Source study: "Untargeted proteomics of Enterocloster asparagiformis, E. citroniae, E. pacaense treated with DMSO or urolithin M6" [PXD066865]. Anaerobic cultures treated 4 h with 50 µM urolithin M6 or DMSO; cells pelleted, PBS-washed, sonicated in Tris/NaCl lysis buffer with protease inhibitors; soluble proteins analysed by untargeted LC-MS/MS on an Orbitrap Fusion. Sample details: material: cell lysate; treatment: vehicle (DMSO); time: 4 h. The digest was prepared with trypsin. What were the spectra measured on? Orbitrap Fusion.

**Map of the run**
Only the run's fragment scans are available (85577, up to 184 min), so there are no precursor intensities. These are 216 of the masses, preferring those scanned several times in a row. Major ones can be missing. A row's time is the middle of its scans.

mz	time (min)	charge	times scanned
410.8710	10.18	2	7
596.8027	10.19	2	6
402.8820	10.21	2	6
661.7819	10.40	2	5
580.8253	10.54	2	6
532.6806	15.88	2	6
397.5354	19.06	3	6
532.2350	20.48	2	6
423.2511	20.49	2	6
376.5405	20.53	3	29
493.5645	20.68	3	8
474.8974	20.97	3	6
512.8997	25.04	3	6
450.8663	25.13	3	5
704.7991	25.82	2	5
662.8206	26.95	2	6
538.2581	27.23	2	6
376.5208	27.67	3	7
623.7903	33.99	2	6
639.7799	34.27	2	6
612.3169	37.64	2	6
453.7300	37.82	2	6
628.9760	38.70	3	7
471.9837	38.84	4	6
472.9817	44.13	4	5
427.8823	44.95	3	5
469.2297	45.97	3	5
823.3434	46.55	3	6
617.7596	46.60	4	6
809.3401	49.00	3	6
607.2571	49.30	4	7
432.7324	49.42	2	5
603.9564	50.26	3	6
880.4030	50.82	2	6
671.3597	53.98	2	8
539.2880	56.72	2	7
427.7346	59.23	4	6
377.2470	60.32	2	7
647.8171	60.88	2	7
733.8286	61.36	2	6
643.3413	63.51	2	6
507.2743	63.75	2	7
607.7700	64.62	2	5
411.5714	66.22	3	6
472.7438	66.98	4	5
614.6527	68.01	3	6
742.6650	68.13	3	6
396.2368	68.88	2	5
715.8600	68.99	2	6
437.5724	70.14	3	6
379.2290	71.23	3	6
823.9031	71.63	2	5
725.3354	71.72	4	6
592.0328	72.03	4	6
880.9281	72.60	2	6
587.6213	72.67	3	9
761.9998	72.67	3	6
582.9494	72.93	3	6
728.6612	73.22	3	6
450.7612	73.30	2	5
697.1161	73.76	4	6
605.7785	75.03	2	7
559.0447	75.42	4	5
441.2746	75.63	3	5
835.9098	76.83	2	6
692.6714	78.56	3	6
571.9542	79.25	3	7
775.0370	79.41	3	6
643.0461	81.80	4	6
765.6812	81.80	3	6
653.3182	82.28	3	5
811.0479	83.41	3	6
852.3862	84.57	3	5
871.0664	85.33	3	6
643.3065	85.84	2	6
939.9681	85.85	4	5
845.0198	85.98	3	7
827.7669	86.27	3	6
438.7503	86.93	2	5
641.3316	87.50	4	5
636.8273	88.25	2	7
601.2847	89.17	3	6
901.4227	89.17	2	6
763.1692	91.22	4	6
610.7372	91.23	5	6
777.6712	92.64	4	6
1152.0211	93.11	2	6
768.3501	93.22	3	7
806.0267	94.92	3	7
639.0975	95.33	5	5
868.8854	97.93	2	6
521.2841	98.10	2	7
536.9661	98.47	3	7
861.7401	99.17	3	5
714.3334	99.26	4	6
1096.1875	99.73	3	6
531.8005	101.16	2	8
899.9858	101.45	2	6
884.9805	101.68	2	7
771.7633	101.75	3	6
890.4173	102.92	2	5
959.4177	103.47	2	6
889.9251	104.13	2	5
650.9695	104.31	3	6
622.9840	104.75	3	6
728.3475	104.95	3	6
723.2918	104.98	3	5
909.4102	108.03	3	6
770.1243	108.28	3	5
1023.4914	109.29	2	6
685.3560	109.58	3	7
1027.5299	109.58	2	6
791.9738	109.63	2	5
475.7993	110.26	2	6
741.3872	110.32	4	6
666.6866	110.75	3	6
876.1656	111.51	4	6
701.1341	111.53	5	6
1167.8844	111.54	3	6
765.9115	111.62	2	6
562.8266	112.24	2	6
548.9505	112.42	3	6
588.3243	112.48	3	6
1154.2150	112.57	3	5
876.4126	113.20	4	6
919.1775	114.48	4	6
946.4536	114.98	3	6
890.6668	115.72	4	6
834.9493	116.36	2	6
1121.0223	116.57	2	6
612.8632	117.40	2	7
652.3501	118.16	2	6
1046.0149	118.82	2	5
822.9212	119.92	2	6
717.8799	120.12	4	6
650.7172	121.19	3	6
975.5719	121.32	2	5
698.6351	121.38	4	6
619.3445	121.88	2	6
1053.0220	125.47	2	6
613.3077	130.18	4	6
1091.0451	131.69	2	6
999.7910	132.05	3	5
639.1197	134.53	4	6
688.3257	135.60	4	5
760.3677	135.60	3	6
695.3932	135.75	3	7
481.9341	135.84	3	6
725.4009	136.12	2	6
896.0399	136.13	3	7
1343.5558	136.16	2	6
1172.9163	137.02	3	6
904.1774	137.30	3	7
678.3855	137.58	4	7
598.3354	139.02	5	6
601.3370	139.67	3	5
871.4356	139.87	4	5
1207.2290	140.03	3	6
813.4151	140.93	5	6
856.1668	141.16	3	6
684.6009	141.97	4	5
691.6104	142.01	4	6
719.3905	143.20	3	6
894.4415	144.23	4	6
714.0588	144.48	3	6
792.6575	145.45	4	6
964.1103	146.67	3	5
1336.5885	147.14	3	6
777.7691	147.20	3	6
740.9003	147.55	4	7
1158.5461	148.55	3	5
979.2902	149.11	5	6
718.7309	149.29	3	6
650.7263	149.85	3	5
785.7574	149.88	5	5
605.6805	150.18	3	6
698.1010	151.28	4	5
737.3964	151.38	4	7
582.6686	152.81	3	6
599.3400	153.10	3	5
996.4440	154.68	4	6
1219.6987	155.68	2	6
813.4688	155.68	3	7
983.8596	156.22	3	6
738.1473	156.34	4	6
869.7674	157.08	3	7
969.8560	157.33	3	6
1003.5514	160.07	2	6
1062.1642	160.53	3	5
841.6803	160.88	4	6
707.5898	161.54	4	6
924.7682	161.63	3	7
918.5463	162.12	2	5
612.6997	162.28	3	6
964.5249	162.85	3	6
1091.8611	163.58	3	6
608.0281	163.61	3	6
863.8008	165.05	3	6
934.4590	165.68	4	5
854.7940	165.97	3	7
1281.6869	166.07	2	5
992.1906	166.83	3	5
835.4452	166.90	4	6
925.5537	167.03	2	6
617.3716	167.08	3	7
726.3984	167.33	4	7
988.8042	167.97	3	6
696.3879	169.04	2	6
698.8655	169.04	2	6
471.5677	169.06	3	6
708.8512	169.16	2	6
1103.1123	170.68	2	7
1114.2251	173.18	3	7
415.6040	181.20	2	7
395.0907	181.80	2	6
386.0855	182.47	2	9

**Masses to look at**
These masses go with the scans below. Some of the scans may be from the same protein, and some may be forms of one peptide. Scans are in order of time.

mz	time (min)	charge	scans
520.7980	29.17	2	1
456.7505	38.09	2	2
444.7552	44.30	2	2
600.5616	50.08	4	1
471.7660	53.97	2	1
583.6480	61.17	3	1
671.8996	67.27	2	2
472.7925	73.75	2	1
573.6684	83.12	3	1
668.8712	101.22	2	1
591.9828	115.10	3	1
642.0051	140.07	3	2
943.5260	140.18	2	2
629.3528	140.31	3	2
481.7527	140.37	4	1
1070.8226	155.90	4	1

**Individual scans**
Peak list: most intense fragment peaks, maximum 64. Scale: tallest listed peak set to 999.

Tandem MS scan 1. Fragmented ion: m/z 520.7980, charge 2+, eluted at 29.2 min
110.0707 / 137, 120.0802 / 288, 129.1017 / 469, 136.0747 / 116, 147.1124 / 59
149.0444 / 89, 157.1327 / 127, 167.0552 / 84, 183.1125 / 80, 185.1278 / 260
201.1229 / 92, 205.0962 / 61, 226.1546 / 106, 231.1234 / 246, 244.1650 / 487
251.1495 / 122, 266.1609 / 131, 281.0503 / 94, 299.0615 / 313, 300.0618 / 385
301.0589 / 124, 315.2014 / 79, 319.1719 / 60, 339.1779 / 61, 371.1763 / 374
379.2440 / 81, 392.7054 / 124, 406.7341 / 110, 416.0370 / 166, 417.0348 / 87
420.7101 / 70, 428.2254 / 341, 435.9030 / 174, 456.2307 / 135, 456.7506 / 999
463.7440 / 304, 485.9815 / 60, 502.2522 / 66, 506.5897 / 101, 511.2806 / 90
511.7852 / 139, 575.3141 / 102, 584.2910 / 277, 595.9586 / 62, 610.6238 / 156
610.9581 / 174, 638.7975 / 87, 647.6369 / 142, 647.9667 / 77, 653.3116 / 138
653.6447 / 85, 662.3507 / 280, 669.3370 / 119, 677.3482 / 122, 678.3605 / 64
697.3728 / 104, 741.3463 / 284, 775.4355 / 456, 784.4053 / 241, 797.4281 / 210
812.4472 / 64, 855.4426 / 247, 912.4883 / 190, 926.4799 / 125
Candidate: KHLSPYAPK, probability 99%
Source protein: Polyribonucleotide nucleotidyltransferase (pnp, A0ABV1DCD6, Enterocloster hominis)
What each peak is:
* 110.07 = immonium H
* 129.10 = y1-H2O
* 136.07 = immonium Y
* 147.11 = y1
* 226.15 = y2-H2O
* 231.12 = y4-NH3++
* 244.17 = y2
* 266.16 = b2
* 315.20 = y3
* 379.24 = b3
* 456.75 = y8++
* 511.79 = precursor-H2O++
* 575.31 = y5
* 662.35 = y6
* 775.44 = y7
* 797.43 = b7
* 912.49 = y8
Probable co-eluting peptide: IAASIQHSRG/2 at m/z 520.29, with b2 185.13, y3 319.17, y4 456.23, y5 584.29, y6 697.37, y7 784.41, y8 855.44, y9 926.48

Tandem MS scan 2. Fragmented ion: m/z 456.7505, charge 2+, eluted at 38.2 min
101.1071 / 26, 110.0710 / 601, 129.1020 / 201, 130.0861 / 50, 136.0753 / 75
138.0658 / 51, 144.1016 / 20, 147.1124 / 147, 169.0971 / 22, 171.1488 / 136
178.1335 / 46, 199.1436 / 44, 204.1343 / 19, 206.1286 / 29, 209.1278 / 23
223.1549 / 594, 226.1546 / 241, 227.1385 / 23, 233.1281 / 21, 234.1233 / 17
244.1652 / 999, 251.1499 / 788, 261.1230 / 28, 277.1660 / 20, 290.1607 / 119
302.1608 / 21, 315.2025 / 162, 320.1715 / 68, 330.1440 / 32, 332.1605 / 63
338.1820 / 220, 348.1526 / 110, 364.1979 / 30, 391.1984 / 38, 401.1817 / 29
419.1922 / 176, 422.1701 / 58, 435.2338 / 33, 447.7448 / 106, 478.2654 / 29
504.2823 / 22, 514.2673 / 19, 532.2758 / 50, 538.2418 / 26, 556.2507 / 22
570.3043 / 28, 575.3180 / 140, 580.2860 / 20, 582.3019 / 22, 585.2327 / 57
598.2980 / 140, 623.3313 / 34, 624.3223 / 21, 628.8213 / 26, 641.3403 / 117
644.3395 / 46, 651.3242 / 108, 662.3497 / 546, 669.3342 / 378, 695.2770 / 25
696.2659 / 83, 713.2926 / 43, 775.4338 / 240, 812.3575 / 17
Against scan 1, the neutral mass is about 128.10 Da lighter. Shared peaks include that scan's y1, y2, y3, y5, y6 and y7. Shifted by that mass: that scan's b3 to 251.15 (b2 here), b7 to 669.33 (b6 here).
Candidate: HLSPYAPK, probability 99%
Source protein: Polyribonucleotide nucleotidyltransferase (pnp, A0ABV1DCD6, Enterocloster hominis)
What each peak is:
* 101.11 = immonium K
* 110.07 = immonium H
* 129.10 = y1-H2O
* 130.09 = y1-NH3
* 136.08 = immonium Y
* 147.11 = y1
* 169.10 = AP internal
* 223.15 = a2
* 226.15 = y2-H2O
* 227.14 = y2-NH3
* 233.13 = PY-CO internal
* 244.17 = y2
* 251.15 = b2
* 261.12 = PY internal
* 315.20 = y3
* 320.17 = b3-H2O
* 330.14 = SPY-H2O internal
* 332.16 = PYA internal
* 338.18 = b3
* 348.15 = SPY internal
* 419.19 = SPYA internal
* 435.23 = b4
* 447.74 = precursor-H2O++
* 478.27 = y4
* 570.30 = a5
* 575.32 = y5
* 580.29 = b5-H2O
* 598.30 = b5
* 641.34 = a6
* 644.34 = y6-H2O
* 651.32 = b6-H2O
* 662.35 = y6
* 669.33 = b6
* 775.43 = y7

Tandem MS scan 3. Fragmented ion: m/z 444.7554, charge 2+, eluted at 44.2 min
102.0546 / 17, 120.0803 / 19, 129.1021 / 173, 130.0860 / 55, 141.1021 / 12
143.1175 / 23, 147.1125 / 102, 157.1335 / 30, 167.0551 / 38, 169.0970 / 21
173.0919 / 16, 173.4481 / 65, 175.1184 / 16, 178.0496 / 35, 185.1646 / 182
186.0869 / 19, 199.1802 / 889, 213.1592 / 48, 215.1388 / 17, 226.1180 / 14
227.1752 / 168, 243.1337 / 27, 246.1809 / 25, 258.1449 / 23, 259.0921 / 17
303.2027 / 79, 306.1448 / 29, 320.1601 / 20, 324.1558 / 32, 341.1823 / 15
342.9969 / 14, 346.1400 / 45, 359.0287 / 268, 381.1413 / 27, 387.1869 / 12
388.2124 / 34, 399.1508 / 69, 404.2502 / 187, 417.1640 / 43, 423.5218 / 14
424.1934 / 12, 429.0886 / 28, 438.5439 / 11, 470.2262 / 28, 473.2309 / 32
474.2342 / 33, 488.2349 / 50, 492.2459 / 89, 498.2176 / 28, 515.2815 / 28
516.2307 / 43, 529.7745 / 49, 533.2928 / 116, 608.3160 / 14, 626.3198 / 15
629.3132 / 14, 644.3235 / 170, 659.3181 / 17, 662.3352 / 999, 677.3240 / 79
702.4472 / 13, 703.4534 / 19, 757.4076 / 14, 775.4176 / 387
Candidate: IIEETGVK, probability 99%
Source protein: Polyribonucleotide nucleotidyltransferase (pnp, A0ABV1DCD6, Enterocloster hominis)
What each peak is:
* 102.05 = immonium E
* 129.10 = y1-H2O
* 130.09 = y1-NH3
* 147.11 = y1
* 199.18 = a2
* 215.14 = IE-CO internal
* 227.18 = b2
* 243.13 = IE internal
* 246.18 = y2
* 258.14 = y5-H2O++
* 259.09 = EE internal
* 303.20 = y3
* 387.19 = ETGV internal
* 388.21 = y7++
* 404.25 = y4
* 417.16 = EETG internal
* 515.28 = y5-H2O
* 533.29 = y5
* 644.32 = y6-H2O
* 662.34 = y6
* 757.41 = y7-H2O
* 775.42 = y7

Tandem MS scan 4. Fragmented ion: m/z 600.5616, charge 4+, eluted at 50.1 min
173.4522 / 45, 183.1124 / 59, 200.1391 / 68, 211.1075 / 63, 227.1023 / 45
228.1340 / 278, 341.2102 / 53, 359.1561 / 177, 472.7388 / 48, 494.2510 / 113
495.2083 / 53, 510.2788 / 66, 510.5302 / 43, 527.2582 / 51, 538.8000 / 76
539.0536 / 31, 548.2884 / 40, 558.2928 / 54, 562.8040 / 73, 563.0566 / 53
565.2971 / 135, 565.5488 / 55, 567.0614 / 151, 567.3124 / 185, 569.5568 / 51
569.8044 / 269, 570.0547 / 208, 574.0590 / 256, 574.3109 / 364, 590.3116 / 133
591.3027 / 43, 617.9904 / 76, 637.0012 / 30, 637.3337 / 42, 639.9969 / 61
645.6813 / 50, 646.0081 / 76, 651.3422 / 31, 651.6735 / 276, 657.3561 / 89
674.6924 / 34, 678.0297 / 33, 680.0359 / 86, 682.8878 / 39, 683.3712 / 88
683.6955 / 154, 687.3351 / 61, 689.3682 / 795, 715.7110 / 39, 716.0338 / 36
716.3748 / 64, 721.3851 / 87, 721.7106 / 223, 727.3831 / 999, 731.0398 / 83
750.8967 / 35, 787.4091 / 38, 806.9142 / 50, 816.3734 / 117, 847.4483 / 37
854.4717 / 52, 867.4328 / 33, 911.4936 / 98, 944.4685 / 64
Candidate: unassigned

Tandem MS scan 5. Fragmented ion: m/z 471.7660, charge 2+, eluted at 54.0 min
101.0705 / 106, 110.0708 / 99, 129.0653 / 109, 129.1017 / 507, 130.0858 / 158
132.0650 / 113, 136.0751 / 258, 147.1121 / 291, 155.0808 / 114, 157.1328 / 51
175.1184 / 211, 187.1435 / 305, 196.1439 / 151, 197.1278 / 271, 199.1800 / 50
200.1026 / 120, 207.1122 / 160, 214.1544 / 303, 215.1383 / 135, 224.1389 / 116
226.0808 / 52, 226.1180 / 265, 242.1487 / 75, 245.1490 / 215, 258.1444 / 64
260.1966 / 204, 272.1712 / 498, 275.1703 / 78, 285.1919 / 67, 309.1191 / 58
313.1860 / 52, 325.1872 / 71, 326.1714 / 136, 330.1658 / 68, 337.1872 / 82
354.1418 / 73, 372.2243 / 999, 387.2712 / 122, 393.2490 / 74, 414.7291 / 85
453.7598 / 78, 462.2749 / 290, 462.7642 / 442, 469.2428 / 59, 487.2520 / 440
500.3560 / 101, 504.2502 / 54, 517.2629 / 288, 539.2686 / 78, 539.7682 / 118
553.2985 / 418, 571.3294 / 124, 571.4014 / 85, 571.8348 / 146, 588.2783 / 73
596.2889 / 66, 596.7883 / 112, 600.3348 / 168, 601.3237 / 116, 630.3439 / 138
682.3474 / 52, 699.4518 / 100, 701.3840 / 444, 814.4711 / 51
Candidate: QITIDPQK, probability 99%
Source protein: Polyribonucleotide nucleotidyltransferase (pnp, A0ABV1DCD6, Enterocloster hominis)
What each peak is:
* 101.07 = a1
* 129.10 = y1-H2O
* 130.09 = y1-NH3
* 147.11 = y1
* 187.14 = IT-CO internal
* 197.13 = IT-H2O internal
* 214.15 = a2
* 215.14 = IT internal
* 224.14 = b2-H2O
* 226.12 = PQ internal
* 242.15 = b2
* 258.14 = y2-NH3
* 275.17 = y2
* 325.19 = b3-H2O
* 326.17 = b3-NH3
* 330.17 = TID internal
* 372.22 = y3
* 462.76 = precursor-H2O++
* 469.24 = y4-H2O
* 487.25 = y4
* 553.30 = b5-H2O
* 600.33 = y5
* 701.38 = y6
* 814.47 = y7

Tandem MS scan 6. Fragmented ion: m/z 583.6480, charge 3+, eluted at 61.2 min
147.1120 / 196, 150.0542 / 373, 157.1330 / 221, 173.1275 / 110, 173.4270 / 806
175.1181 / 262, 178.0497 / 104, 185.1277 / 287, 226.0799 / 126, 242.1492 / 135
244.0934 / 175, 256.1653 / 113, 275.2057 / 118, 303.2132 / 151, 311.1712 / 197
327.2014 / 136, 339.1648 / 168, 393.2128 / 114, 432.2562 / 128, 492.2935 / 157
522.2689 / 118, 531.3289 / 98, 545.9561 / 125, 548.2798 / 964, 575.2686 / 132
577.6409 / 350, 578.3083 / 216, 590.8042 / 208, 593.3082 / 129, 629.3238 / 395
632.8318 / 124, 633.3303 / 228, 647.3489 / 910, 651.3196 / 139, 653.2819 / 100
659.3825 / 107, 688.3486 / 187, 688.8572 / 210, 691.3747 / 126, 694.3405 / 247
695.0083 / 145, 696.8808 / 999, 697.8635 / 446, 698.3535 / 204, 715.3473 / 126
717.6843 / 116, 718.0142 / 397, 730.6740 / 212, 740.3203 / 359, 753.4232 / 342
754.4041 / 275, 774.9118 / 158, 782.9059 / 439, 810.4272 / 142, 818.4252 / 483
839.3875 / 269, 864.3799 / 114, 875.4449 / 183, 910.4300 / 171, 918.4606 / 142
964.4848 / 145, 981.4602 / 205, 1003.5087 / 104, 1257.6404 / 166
Candidate: IAGLHPELSGDQVEKR, probability 99%
Source protein: Cytidylate kinase-like family protein (CLOSTASPAR_03805, C0D3G4, [Clostridium] asparagiforme)
What each peak is:
* 157.13 = a2
* 175.12 = y1
* 185.13 = b2
* 242.15 = b3
* 303.21 = y2
* 432.26 = y3
* 492.29 = b5
* 531.33 = y4
* 545.96 = y15+++
* 577.64 = precursor-H2O+++
* 629.32 = y11++
* 659.38 = y5
* 715.35 = b14-NH3++
* 782.91 = y14++
* 818.43 = y15++
* 918.46 = y8
* 1257.64 = y11
Probable co-eluting peptide: LAAAVSADYER/2 at m/z 583.30, with b3 256.17, b4 327.20, y6 740.32, y7 839.39, y8 910.43, y9 981.46

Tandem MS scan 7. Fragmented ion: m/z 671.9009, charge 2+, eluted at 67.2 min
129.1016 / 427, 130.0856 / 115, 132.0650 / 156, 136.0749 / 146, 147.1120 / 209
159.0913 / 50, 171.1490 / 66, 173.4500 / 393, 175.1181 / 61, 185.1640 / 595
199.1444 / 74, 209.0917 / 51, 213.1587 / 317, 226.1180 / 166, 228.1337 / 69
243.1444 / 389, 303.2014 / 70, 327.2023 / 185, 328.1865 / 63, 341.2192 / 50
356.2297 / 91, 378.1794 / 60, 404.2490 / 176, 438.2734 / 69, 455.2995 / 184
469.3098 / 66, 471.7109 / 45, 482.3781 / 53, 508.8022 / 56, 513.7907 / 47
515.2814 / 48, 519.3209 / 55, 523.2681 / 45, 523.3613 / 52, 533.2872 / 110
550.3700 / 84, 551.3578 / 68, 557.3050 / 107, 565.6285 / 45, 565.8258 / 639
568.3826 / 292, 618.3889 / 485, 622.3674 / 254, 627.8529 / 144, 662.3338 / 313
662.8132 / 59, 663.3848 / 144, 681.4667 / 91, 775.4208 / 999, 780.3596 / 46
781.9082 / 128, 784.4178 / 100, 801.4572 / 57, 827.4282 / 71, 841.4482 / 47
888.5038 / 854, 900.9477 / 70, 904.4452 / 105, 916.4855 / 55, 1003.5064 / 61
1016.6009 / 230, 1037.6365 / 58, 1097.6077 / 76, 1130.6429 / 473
Against scan 3, this peptide measures about 454.29 Da heavier. The peaks in common include scan 3's y1, y3, y4, y5, y6 and y7. Shifted by that mass: scan 3's b2 to 681.47 (b6 here).
Candidate: VINKIIEETGVK, probability 99%
Source protein: Polyribonucleotide nucleotidyltransferase (pnp, A0ABV1DCD6, Enterocloster hominis)
What each peak is:
* 129.10 = y1-H2O
* 130.09 = y1-NH3
* 147.11 = y1
* 185.16 = a2
* 213.16 = b2
* 228.13 = IN internal
* 243.14 = NK internal
* 303.20 = y3
* 327.20 = b3
* 356.23 = INK internal
* 404.25 = y4
* 438.27 = b4-NH3
* 455.30 = b4
* 469.31 = INKI internal
* 508.80 = y9++
* 515.28 = y5-H2O
* 533.29 = y5
* 550.37 = b5-H2O
* 551.36 = b5-NH3
* 557.31 = y10-NH3++
* 565.83 = y10++
* 568.38 = b5
* 622.37 = y11++
* 662.33 = y6
* 663.38 = precursor-NH3++
* 681.47 = b6
* 775.42 = y7
* 888.50 = y8
* 1016.60 = y9
* 1097.61 = b10
* 1130.64 = y10

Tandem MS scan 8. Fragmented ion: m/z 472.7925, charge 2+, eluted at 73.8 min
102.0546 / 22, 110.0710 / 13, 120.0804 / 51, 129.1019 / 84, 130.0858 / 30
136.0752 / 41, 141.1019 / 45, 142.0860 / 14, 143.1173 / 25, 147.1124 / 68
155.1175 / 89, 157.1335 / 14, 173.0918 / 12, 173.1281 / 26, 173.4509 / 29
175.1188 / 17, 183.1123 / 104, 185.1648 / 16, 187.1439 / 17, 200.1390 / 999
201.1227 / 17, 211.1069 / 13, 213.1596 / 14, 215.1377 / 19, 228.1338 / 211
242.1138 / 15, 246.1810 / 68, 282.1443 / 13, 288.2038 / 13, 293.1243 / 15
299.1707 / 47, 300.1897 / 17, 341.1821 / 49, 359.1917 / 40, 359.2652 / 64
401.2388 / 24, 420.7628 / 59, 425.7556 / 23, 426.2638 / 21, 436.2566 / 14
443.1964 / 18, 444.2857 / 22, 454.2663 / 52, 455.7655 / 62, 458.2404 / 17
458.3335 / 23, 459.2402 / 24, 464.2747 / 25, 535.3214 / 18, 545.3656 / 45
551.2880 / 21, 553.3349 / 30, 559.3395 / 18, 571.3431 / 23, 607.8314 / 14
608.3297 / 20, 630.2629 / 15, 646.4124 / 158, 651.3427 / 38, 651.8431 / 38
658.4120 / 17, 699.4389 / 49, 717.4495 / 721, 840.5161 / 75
Candidate: NIATSVLVK, probability 99%
Source protein: CxxC motif-containing protein (ABID13_002431, A0A3E2VD71, Enterocloster citroniae)
What each peak is:
* 129.10 = y1-H2O
* 130.09 = y1-NH3
* 147.11 = y1
* 173.09 = AT internal
* 185.16 = VL-CO internal
* 200.14 = a2
* 211.11 = b2-NH3
* 213.16 = VL internal
* 228.13 = b2
* 246.18 = y2
* 282.14 = b3-NH3
* 299.17 = b3
* 300.19 = SVL internal
* 359.19 = ATSV internal
* 359.27 = y3
* 401.24 = TSVL internal
* 458.33 = y4
* 464.27 = precursor-NH3++
* 545.37 = y5
* 646.41 = y6
* 699.44 = y7-H2O
* 717.45 = y7

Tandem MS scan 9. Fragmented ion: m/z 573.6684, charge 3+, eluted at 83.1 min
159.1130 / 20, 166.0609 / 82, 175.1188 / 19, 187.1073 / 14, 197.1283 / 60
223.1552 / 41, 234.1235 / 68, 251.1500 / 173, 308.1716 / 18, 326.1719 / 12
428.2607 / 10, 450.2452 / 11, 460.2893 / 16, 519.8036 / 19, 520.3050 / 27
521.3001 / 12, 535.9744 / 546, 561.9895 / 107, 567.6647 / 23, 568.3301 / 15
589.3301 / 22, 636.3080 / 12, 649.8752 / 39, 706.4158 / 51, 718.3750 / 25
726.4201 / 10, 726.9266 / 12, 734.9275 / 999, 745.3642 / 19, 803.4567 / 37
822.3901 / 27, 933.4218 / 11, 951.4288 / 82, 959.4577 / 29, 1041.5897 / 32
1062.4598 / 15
Candidate: IHGLTRPIIEEAITR, probability 99%
Source protein: Polyribonucleotide nucleotidyltransferase (pnp, A0ABV1DCD6, Enterocloster hominis)
What each peak is:
* 175.12 = y1
* 223.16 = a2
* 251.15 = b2
* 308.17 = b3
* 428.26 = GLTR internal
* 460.29 = y4
* 521.30 = y9++
* 535.97 = y14+++
* 567.66 = precursor-H2O+++
* 589.33 = y5
* 649.88 = y11++
* 706.42 = y12++
* 718.38 = y6
* 726.42 = y13-NH3++
* 726.93 = y13-NH3++ M+1
* 734.93 = y13++
* 803.46 = y14++
* 1041.59 = y9

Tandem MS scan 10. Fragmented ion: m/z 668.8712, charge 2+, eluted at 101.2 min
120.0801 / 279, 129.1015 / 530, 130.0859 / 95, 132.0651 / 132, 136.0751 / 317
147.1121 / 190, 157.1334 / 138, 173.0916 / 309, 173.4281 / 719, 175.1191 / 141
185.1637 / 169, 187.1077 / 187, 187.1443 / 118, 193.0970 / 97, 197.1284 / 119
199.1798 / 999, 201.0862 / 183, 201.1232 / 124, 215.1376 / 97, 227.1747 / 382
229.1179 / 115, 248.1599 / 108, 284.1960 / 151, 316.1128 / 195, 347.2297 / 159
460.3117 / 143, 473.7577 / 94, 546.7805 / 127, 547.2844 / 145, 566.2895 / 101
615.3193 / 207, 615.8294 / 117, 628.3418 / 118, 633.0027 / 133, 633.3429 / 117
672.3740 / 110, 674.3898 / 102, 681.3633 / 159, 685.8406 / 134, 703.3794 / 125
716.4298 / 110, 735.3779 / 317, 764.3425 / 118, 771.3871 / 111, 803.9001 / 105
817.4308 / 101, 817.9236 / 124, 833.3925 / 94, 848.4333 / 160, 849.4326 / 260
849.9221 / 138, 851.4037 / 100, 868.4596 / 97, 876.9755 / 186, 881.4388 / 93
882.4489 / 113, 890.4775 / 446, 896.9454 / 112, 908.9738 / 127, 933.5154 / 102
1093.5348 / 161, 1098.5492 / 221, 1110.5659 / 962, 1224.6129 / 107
Candidate: LLGYDTDVIVTK, probability 99%
Source protein: CxxC motif-containing protein (ABID13_002431, A0A3E2VD71, Enterocloster citroniae)
What each peak is:
* 129.10 = y1-H2O
* 130.09 = y1-NH3
* 136.08 = immonium Y
* 147.11 = y1
* 199.18 = a2
* 227.17 = b2
* 248.16 = y2
* 284.20 = b3
* 347.23 = y3
* 460.31 = y4
* 546.78 = y10-H2O++
* 547.28 = y10-H2O++ M+1
* 890.48 = y8
* 1093.53 = y10-NH3
* 1110.57 = y10

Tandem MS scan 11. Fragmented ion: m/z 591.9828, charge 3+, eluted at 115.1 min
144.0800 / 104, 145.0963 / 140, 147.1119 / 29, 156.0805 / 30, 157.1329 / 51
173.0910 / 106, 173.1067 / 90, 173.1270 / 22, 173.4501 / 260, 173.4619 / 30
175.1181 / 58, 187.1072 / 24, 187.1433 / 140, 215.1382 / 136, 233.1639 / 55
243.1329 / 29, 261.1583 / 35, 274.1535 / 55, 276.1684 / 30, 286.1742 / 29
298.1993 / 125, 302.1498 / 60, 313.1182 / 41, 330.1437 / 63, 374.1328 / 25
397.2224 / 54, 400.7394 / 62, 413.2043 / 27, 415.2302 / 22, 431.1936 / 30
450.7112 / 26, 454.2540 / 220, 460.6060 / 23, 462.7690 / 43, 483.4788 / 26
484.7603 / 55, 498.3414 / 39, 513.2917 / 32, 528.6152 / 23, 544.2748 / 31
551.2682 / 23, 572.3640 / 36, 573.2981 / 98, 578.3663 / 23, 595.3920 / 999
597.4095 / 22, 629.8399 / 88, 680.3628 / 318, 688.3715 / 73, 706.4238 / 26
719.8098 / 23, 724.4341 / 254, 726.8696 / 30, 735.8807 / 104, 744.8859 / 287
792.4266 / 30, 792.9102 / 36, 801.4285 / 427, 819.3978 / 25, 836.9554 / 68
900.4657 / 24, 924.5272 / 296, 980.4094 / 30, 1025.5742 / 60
Candidate: TALETLTEDIDQIRR, probability 99%
Source protein: DNA-binding IclR family transcriptional regulator (ABID13_001521, A0ABV2FV36, Enterocloster citroniae)
What each peak is:
* 145.10 = a2
* 173.09 = b2
* 175.12 = y1
* 286.17 = b3
* 400.74 = y6++
* 572.36 = y4
* 573.30 = y9++
* 629.84 = y10++
* 680.36 = y11++
* 735.88 = y12-H2O++
* 744.89 = y12++
* 792.43 = y13-H2O++
* 792.91 = y13-NH3++
* 801.43 = y13++
* 836.96 = y14++

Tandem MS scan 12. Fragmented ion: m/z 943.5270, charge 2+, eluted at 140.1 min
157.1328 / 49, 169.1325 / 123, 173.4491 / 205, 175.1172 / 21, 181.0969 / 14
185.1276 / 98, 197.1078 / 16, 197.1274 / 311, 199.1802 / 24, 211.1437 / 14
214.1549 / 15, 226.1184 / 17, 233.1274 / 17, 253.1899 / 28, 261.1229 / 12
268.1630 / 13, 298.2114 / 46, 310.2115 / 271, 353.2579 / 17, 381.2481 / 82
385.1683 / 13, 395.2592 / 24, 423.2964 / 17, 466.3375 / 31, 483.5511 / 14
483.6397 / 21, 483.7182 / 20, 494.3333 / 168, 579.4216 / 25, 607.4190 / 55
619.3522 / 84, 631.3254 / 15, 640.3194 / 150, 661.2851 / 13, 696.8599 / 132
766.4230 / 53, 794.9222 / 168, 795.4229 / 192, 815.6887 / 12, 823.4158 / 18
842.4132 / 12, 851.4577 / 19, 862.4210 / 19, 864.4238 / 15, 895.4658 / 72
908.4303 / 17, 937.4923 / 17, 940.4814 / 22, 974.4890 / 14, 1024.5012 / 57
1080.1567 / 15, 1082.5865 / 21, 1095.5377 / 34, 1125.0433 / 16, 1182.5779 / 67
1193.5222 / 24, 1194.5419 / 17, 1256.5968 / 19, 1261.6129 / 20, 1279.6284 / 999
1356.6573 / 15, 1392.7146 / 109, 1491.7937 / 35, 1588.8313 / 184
Candidate: ALIPVLPSAEEFPYAIR, probability 99%
Source protein: Polyribonucleotide nucleotidyltransferase (pnp, A0ABV1DCD6, Enterocloster hominis)
What each peak is:
* 157.13 = a2
* 169.13 = PV-CO internal
* 175.12 = y1
* 185.13 = b2
* 197.13 = PV internal
* 211.14 = IP internal
* 233.13 = PY-CO internal
* 261.12 = PY internal
* 298.21 = b3
* 310.21 = IPV internal
* 385.17 = PSAE internal
* 395.26 = b4
* 423.30 = LIPV internal
* 466.34 = a5
* 494.33 = b5
* 579.42 = a6
* 607.42 = b6
* 619.35 = y5
* 640.32 = y11++
* 661.29 = PSAEEF internal
* 696.86 = y12++
* 766.42 = y6
* 794.92 = y14++
* 795.42 = y14++ M+1
* 851.46 = y15++
* 895.47 = y7
* 1024.50 = y8
* 1095.54 = y9
* 1182.58 = y10
* 1261.61 = y11-H2O
* 1279.63 = y11
* 1392.71 = y12
* 1491.79 = y13
* 1588.83 = y14

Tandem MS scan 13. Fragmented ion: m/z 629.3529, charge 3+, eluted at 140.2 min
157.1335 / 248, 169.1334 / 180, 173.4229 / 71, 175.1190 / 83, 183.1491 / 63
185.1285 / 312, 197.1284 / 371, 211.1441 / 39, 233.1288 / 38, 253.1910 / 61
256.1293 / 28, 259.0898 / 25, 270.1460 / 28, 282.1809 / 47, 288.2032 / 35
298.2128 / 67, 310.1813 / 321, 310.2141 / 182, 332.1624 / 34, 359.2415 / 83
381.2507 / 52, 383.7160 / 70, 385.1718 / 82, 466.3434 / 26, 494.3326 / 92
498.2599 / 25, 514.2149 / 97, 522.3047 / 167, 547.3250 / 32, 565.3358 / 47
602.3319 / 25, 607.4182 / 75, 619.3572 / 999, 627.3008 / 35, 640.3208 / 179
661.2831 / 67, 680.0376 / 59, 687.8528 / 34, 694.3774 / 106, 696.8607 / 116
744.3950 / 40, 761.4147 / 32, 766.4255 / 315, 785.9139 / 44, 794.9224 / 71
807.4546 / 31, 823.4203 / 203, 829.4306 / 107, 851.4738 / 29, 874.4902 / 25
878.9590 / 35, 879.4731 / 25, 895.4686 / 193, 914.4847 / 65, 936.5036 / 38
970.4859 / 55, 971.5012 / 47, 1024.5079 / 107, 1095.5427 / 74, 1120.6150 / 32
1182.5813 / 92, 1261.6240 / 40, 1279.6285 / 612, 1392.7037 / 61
Same neutral mass as scan 12, in a different charge state and at about the same time. Recurring here: scan 12's y9, y10, y11, y11++, y12, y12++, y14++ and y15++.
Candidate: ALIPVLPSAEEFPYAIR, probability 99%
Source protein: Polyribonucleotide nucleotidyltransferase (pnp, A0ABV1DCD6, Enterocloster hominis)
What each peak is:
* 157.13 = a2
* 169.13 = PV-CO internal
* 175.12 = y1
* 183.15 = IP-CO internal
* 185.13 = b2
* 197.13 = PV internal
* 211.14 = IP internal
* 256.13 = PSA internal
* 288.20 = y2
* 298.21 = b3
* 310.18 = y5++
* 310.21 = IPV internal
* 332.16 = PYA internal
* 359.24 = y3
* 383.72 = y6++
* 385.17 = PSAE internal
* 494.33 = b5
* 514.21 = PSAEE internal
* 522.30 = y4
* 565.34 = PVLPSA internal
* 602.33 = y5-NH3
* 607.42 = b6
* 619.36 = y5
* 640.32 = y11++
* 661.28 = PSAEEF internal
* 687.85 = y12-H2O++
* 696.86 = y12++
* 766.43 = y6
* 785.91 = y14-H2O++
* 794.92 = y14++
* 851.47 = y15++
* 895.47 = y7
* 1024.51 = y8
* 1095.54 = y9
* 1120.62 = b11
* 1182.58 = y10
* 1261.62 = y11-H2O
* 1279.63 = y11
* 1392.70 = y12

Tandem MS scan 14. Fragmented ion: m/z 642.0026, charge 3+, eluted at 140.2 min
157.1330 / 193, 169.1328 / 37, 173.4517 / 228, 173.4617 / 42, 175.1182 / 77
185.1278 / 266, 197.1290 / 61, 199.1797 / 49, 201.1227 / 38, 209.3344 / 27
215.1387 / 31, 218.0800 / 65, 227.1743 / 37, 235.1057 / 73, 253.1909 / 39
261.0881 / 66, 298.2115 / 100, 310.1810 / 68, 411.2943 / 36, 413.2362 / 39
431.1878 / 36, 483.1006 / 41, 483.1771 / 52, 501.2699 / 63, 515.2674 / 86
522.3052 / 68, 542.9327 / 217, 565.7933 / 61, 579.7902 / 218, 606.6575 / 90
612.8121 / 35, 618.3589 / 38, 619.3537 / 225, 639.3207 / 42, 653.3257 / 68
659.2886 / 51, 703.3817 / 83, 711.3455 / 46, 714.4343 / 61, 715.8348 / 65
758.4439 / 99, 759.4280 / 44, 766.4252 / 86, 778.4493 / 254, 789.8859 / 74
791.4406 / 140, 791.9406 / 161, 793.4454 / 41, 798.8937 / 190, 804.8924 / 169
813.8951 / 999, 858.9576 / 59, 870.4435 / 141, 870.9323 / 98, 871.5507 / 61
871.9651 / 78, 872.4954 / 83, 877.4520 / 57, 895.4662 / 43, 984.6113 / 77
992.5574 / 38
Against scan 12, this peptide measures about 37.95 Da heavier. Shared peaks include scan 12's b2, b3, y1, y5, y6 and y7. Shifted by that mass, divided by the ion's charge: scan 12's y11++ to 659.29, y12++ to 715.83, y14++ to 813.90, y15++ to 870.44.
Candidate: ALIPVLPSAEEFPYAIR plus a potassium ion in place of a proton (+37.956 Da), site not determined, probability 90%
Source protein: Polyribonucleotide nucleotidyltransferase (pnp, A0ABV1DCD6, Enterocloster hominis)
What each peak is:
* 157.13 = a2
* 169.13 = PV-CO internal
* 175.12 = y1
* 185.13 = b2
* 197.13 = PV internal
* 199.18 = LI-CO internal
* 227.17 = LI internal
* 235.11 = YA internal
* 298.21 = b3
* 310.18 = y5++
* 522.31 = y4
* 542.93 = y14+++
* 619.35 = y5
* 659.29 = y11++
* 715.83 = y12++
* 766.43 = y6
* 804.89 = y14-H2O++
* 813.90 = y14++
* 870.44 = y15++
* 877.45 = y7-H2O
* 895.47 = y7

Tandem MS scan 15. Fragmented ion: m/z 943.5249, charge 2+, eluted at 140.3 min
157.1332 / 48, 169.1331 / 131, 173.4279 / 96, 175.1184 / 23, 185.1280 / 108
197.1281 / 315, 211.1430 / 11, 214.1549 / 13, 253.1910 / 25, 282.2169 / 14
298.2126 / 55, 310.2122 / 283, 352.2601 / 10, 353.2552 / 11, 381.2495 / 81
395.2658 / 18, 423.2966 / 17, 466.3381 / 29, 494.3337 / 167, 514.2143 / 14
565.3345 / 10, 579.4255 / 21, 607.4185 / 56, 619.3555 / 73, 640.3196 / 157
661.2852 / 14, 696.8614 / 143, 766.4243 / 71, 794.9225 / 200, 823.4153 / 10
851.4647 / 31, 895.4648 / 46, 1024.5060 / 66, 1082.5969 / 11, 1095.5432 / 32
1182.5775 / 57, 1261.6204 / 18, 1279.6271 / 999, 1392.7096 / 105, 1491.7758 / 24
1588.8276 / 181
The same neutral mass as scan 13, in a different charge state and at about the same time. Shared peaks include scan 13's y9, y10, y11, y11++, y12, y12++, y14++ and y15++.
Candidate: ALIPVLPSAEEFPYAIR, probability 99%
Source protein: Polyribonucleotide nucleotidyltransferase (pnp, A0ABV1DCD6, Enterocloster hominis)
What each peak is:
* 157.13 = a2
* 169.13 = PV-CO internal
* 175.12 = y1
* 185.13 = b2
* 197.13 = PV internal
* 211.14 = IP internal
* 298.21 = b3
* 310.21 = IPV internal
* 395.27 = b4
* 423.30 = LIPV internal
* 466.34 = a5
* 494.33 = b5
* 514.21 = PSAEE internal
* 565.33 = PVLPSA internal
* 579.43 = a6
* 607.42 = b6
* 619.36 = y5
* 640.32 = y11++
* 661.29 = PSAEEF internal
* 696.86 = y12++
* 766.42 = y6
* 794.92 = y14++
* 851.46 = y15++
* 895.46 = y7
* 1024.51 = y8
* 1095.54 = y9
* 1182.58 = y10
* 1261.62 = y11-H2O
* 1279.63 = y11
* 1392.71 = y12
* 1491.78 = y13
* 1588.83 = y14

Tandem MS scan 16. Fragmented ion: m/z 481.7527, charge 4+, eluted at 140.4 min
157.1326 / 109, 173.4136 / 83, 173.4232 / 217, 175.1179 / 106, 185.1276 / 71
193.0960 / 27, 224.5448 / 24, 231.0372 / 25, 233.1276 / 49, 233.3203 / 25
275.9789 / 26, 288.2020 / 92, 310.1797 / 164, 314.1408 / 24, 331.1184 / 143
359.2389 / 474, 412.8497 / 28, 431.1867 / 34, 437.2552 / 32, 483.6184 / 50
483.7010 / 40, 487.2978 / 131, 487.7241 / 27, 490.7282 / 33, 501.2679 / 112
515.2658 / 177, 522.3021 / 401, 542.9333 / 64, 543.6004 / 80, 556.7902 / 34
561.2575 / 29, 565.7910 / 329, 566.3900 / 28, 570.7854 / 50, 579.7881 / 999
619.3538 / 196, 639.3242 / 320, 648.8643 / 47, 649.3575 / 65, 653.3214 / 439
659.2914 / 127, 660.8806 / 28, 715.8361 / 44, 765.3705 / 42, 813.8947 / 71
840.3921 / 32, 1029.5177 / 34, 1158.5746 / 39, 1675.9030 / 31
Against scan 12, the neutral mass is about 37.94 Da heavier. Recurring here: that scan's b2, y1 and y5. Shifted by that mass, divided by the ion's charge: scan 12's y11++ to 659.29, y12++ to 715.84, y14++ to 813.89.
Candidate: ALIPVLPSAEEFPYAIR with a calcium ion in place of two protons (+37.947 Da) (unlocalised), probability 90%
Source protein: Polyribonucleotide nucleotidyltransferase (pnp, A0ABV1DCD6, Enterocloster hominis)
What each peak is:
* 157.13 = a2
* 175.12 = y1
* 185.13 = b2
* 288.20 = y2
* 310.18 = y5++
* 359.24 = y3
* 522.30 = y4
* 619.35 = y5
* 659.29 = y11++
* 715.84 = y12++
* 765.37 = y13++
* 813.89 = y14++
* 1029.52 = b10
* 1158.57 = b11

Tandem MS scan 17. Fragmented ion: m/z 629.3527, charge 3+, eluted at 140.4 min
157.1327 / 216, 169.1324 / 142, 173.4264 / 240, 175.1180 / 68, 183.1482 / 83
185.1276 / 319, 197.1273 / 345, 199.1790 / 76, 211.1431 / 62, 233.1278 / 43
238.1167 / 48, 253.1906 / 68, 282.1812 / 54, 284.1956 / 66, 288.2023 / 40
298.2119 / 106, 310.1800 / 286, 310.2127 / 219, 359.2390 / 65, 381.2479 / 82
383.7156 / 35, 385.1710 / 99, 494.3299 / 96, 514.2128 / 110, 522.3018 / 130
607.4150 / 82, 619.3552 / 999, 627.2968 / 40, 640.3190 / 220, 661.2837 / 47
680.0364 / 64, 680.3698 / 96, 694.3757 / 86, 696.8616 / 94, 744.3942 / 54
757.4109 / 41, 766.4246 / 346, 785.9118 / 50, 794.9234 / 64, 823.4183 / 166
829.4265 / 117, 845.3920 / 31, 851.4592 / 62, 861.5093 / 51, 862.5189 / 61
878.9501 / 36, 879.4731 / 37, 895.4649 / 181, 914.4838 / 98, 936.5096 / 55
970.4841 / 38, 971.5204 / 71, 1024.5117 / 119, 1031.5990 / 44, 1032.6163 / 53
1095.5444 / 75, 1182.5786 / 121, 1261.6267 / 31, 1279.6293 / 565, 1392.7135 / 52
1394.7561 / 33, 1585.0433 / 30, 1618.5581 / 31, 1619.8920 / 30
Same precursor as scan 13 and at about the same time. The peaks in common include scan 13's y9, y10, y11, y11++, y12, y12++, y14++ and y15++.
Candidate: ALIPVLPSAEEFPYAIR, probability 99%
Source protein: Polyribonucleotide nucleotidyltransferase (pnp, A0ABV1DCD6, Enterocloster hominis)
What each peak is:
* 157.13 = a2
* 169.13 = PV-CO internal
* 175.12 = y1
* 183.15 = IP-CO internal
* 185.13 = b2
* 197.13 = PV internal
* 211.14 = IP internal
* 288.20 = y2
* 298.21 = b3
* 310.18 = y5++
* 310.21 = IPV internal
* 359.24 = y3
* 383.72 = y6++
* 385.17 = PSAE internal
* 494.33 = b5
* 514.21 = PSAEE internal
* 522.30 = y4
* 607.42 = b6
* 619.36 = y5
* 640.32 = y11++
* 661.28 = PSAEEF internal
* 696.86 = y12++
* 766.42 = y6
* 785.91 = y14-H2O++
* 794.92 = y14++
* 851.46 = y15++
* 895.46 = y7
* 1024.51 = y8
* 1095.54 = y9
* 1182.58 = y10
* 1261.63 = y11-H2O
* 1279.63 = y11
* 1392.71 = y12

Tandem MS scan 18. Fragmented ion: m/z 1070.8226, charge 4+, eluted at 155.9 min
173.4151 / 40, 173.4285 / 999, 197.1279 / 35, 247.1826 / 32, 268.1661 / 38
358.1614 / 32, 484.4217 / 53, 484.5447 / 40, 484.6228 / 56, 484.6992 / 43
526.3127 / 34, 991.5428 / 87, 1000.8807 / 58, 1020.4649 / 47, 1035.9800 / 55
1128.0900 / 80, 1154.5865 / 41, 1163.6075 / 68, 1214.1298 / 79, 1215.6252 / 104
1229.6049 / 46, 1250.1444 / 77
Candidate: unassigned

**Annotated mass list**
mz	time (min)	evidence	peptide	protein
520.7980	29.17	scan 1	KHLSPYAPK	pnp
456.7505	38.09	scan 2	HLSPYAPK	pnp
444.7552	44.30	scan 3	IIEETGVK	pnp
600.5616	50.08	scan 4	unknown	-
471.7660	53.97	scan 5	QITIDPQK	pnp
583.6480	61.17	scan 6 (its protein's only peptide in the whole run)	IAGLHPELSGDQVEKR	Cytidylate kinase-like family protein (C0D3G4) (rests on one peptide)
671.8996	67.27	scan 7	VINKIIEETGVK	pnp
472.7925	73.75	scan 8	NIATSVLVK	CxxC motif-containing protein (A0A3E2VD71)
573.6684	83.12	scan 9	IHGLTRPIIEEAITR	pnp
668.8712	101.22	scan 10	LLGYDTDVIVTK	CxxC motif-containing protein (A0A3E2VD71)
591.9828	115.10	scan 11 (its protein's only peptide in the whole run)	TALETLTEDIDQIRR	DNA-binding IclR family transcriptional regulator (A0ABV2FV36) (rests on one peptide)
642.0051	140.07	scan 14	ALIPVLPSAEEFPYAIR, carrying a potassium ion in place of a proton (+37.956 Da) at an undetermined site	pnp
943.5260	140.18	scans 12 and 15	ALIPVLPSAEEFPYAIR	pnp
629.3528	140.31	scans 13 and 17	ALIPVLPSAEEFPYAIR	pnp
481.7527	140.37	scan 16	ALIPVLPSAEEFPYAIR plus a calcium ion in place of two protons (+37.947 Da), site not determined	pnp
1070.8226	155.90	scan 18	unknown	-

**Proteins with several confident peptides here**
- Scans 1, 2, 3, 5, 7, 9, 12, 13, 14, 15, 16 and 17: 7 peptides of Polyribonucleotide nucleotidyltransferase (pnp, A0ABV1DCD6, Enterocloster hominis). These scans cover residues 408-424, 511-525, 547-555, 558-565 and 576-587 of its 706 residues.
- Scans 8 and 10: 2 peptides of CxxC motif-containing protein (ABID13_002431, A0A3E2VD71, Enterocloster citroniae). These scans cover residues 55-63 and 109-120 of its 128 residues.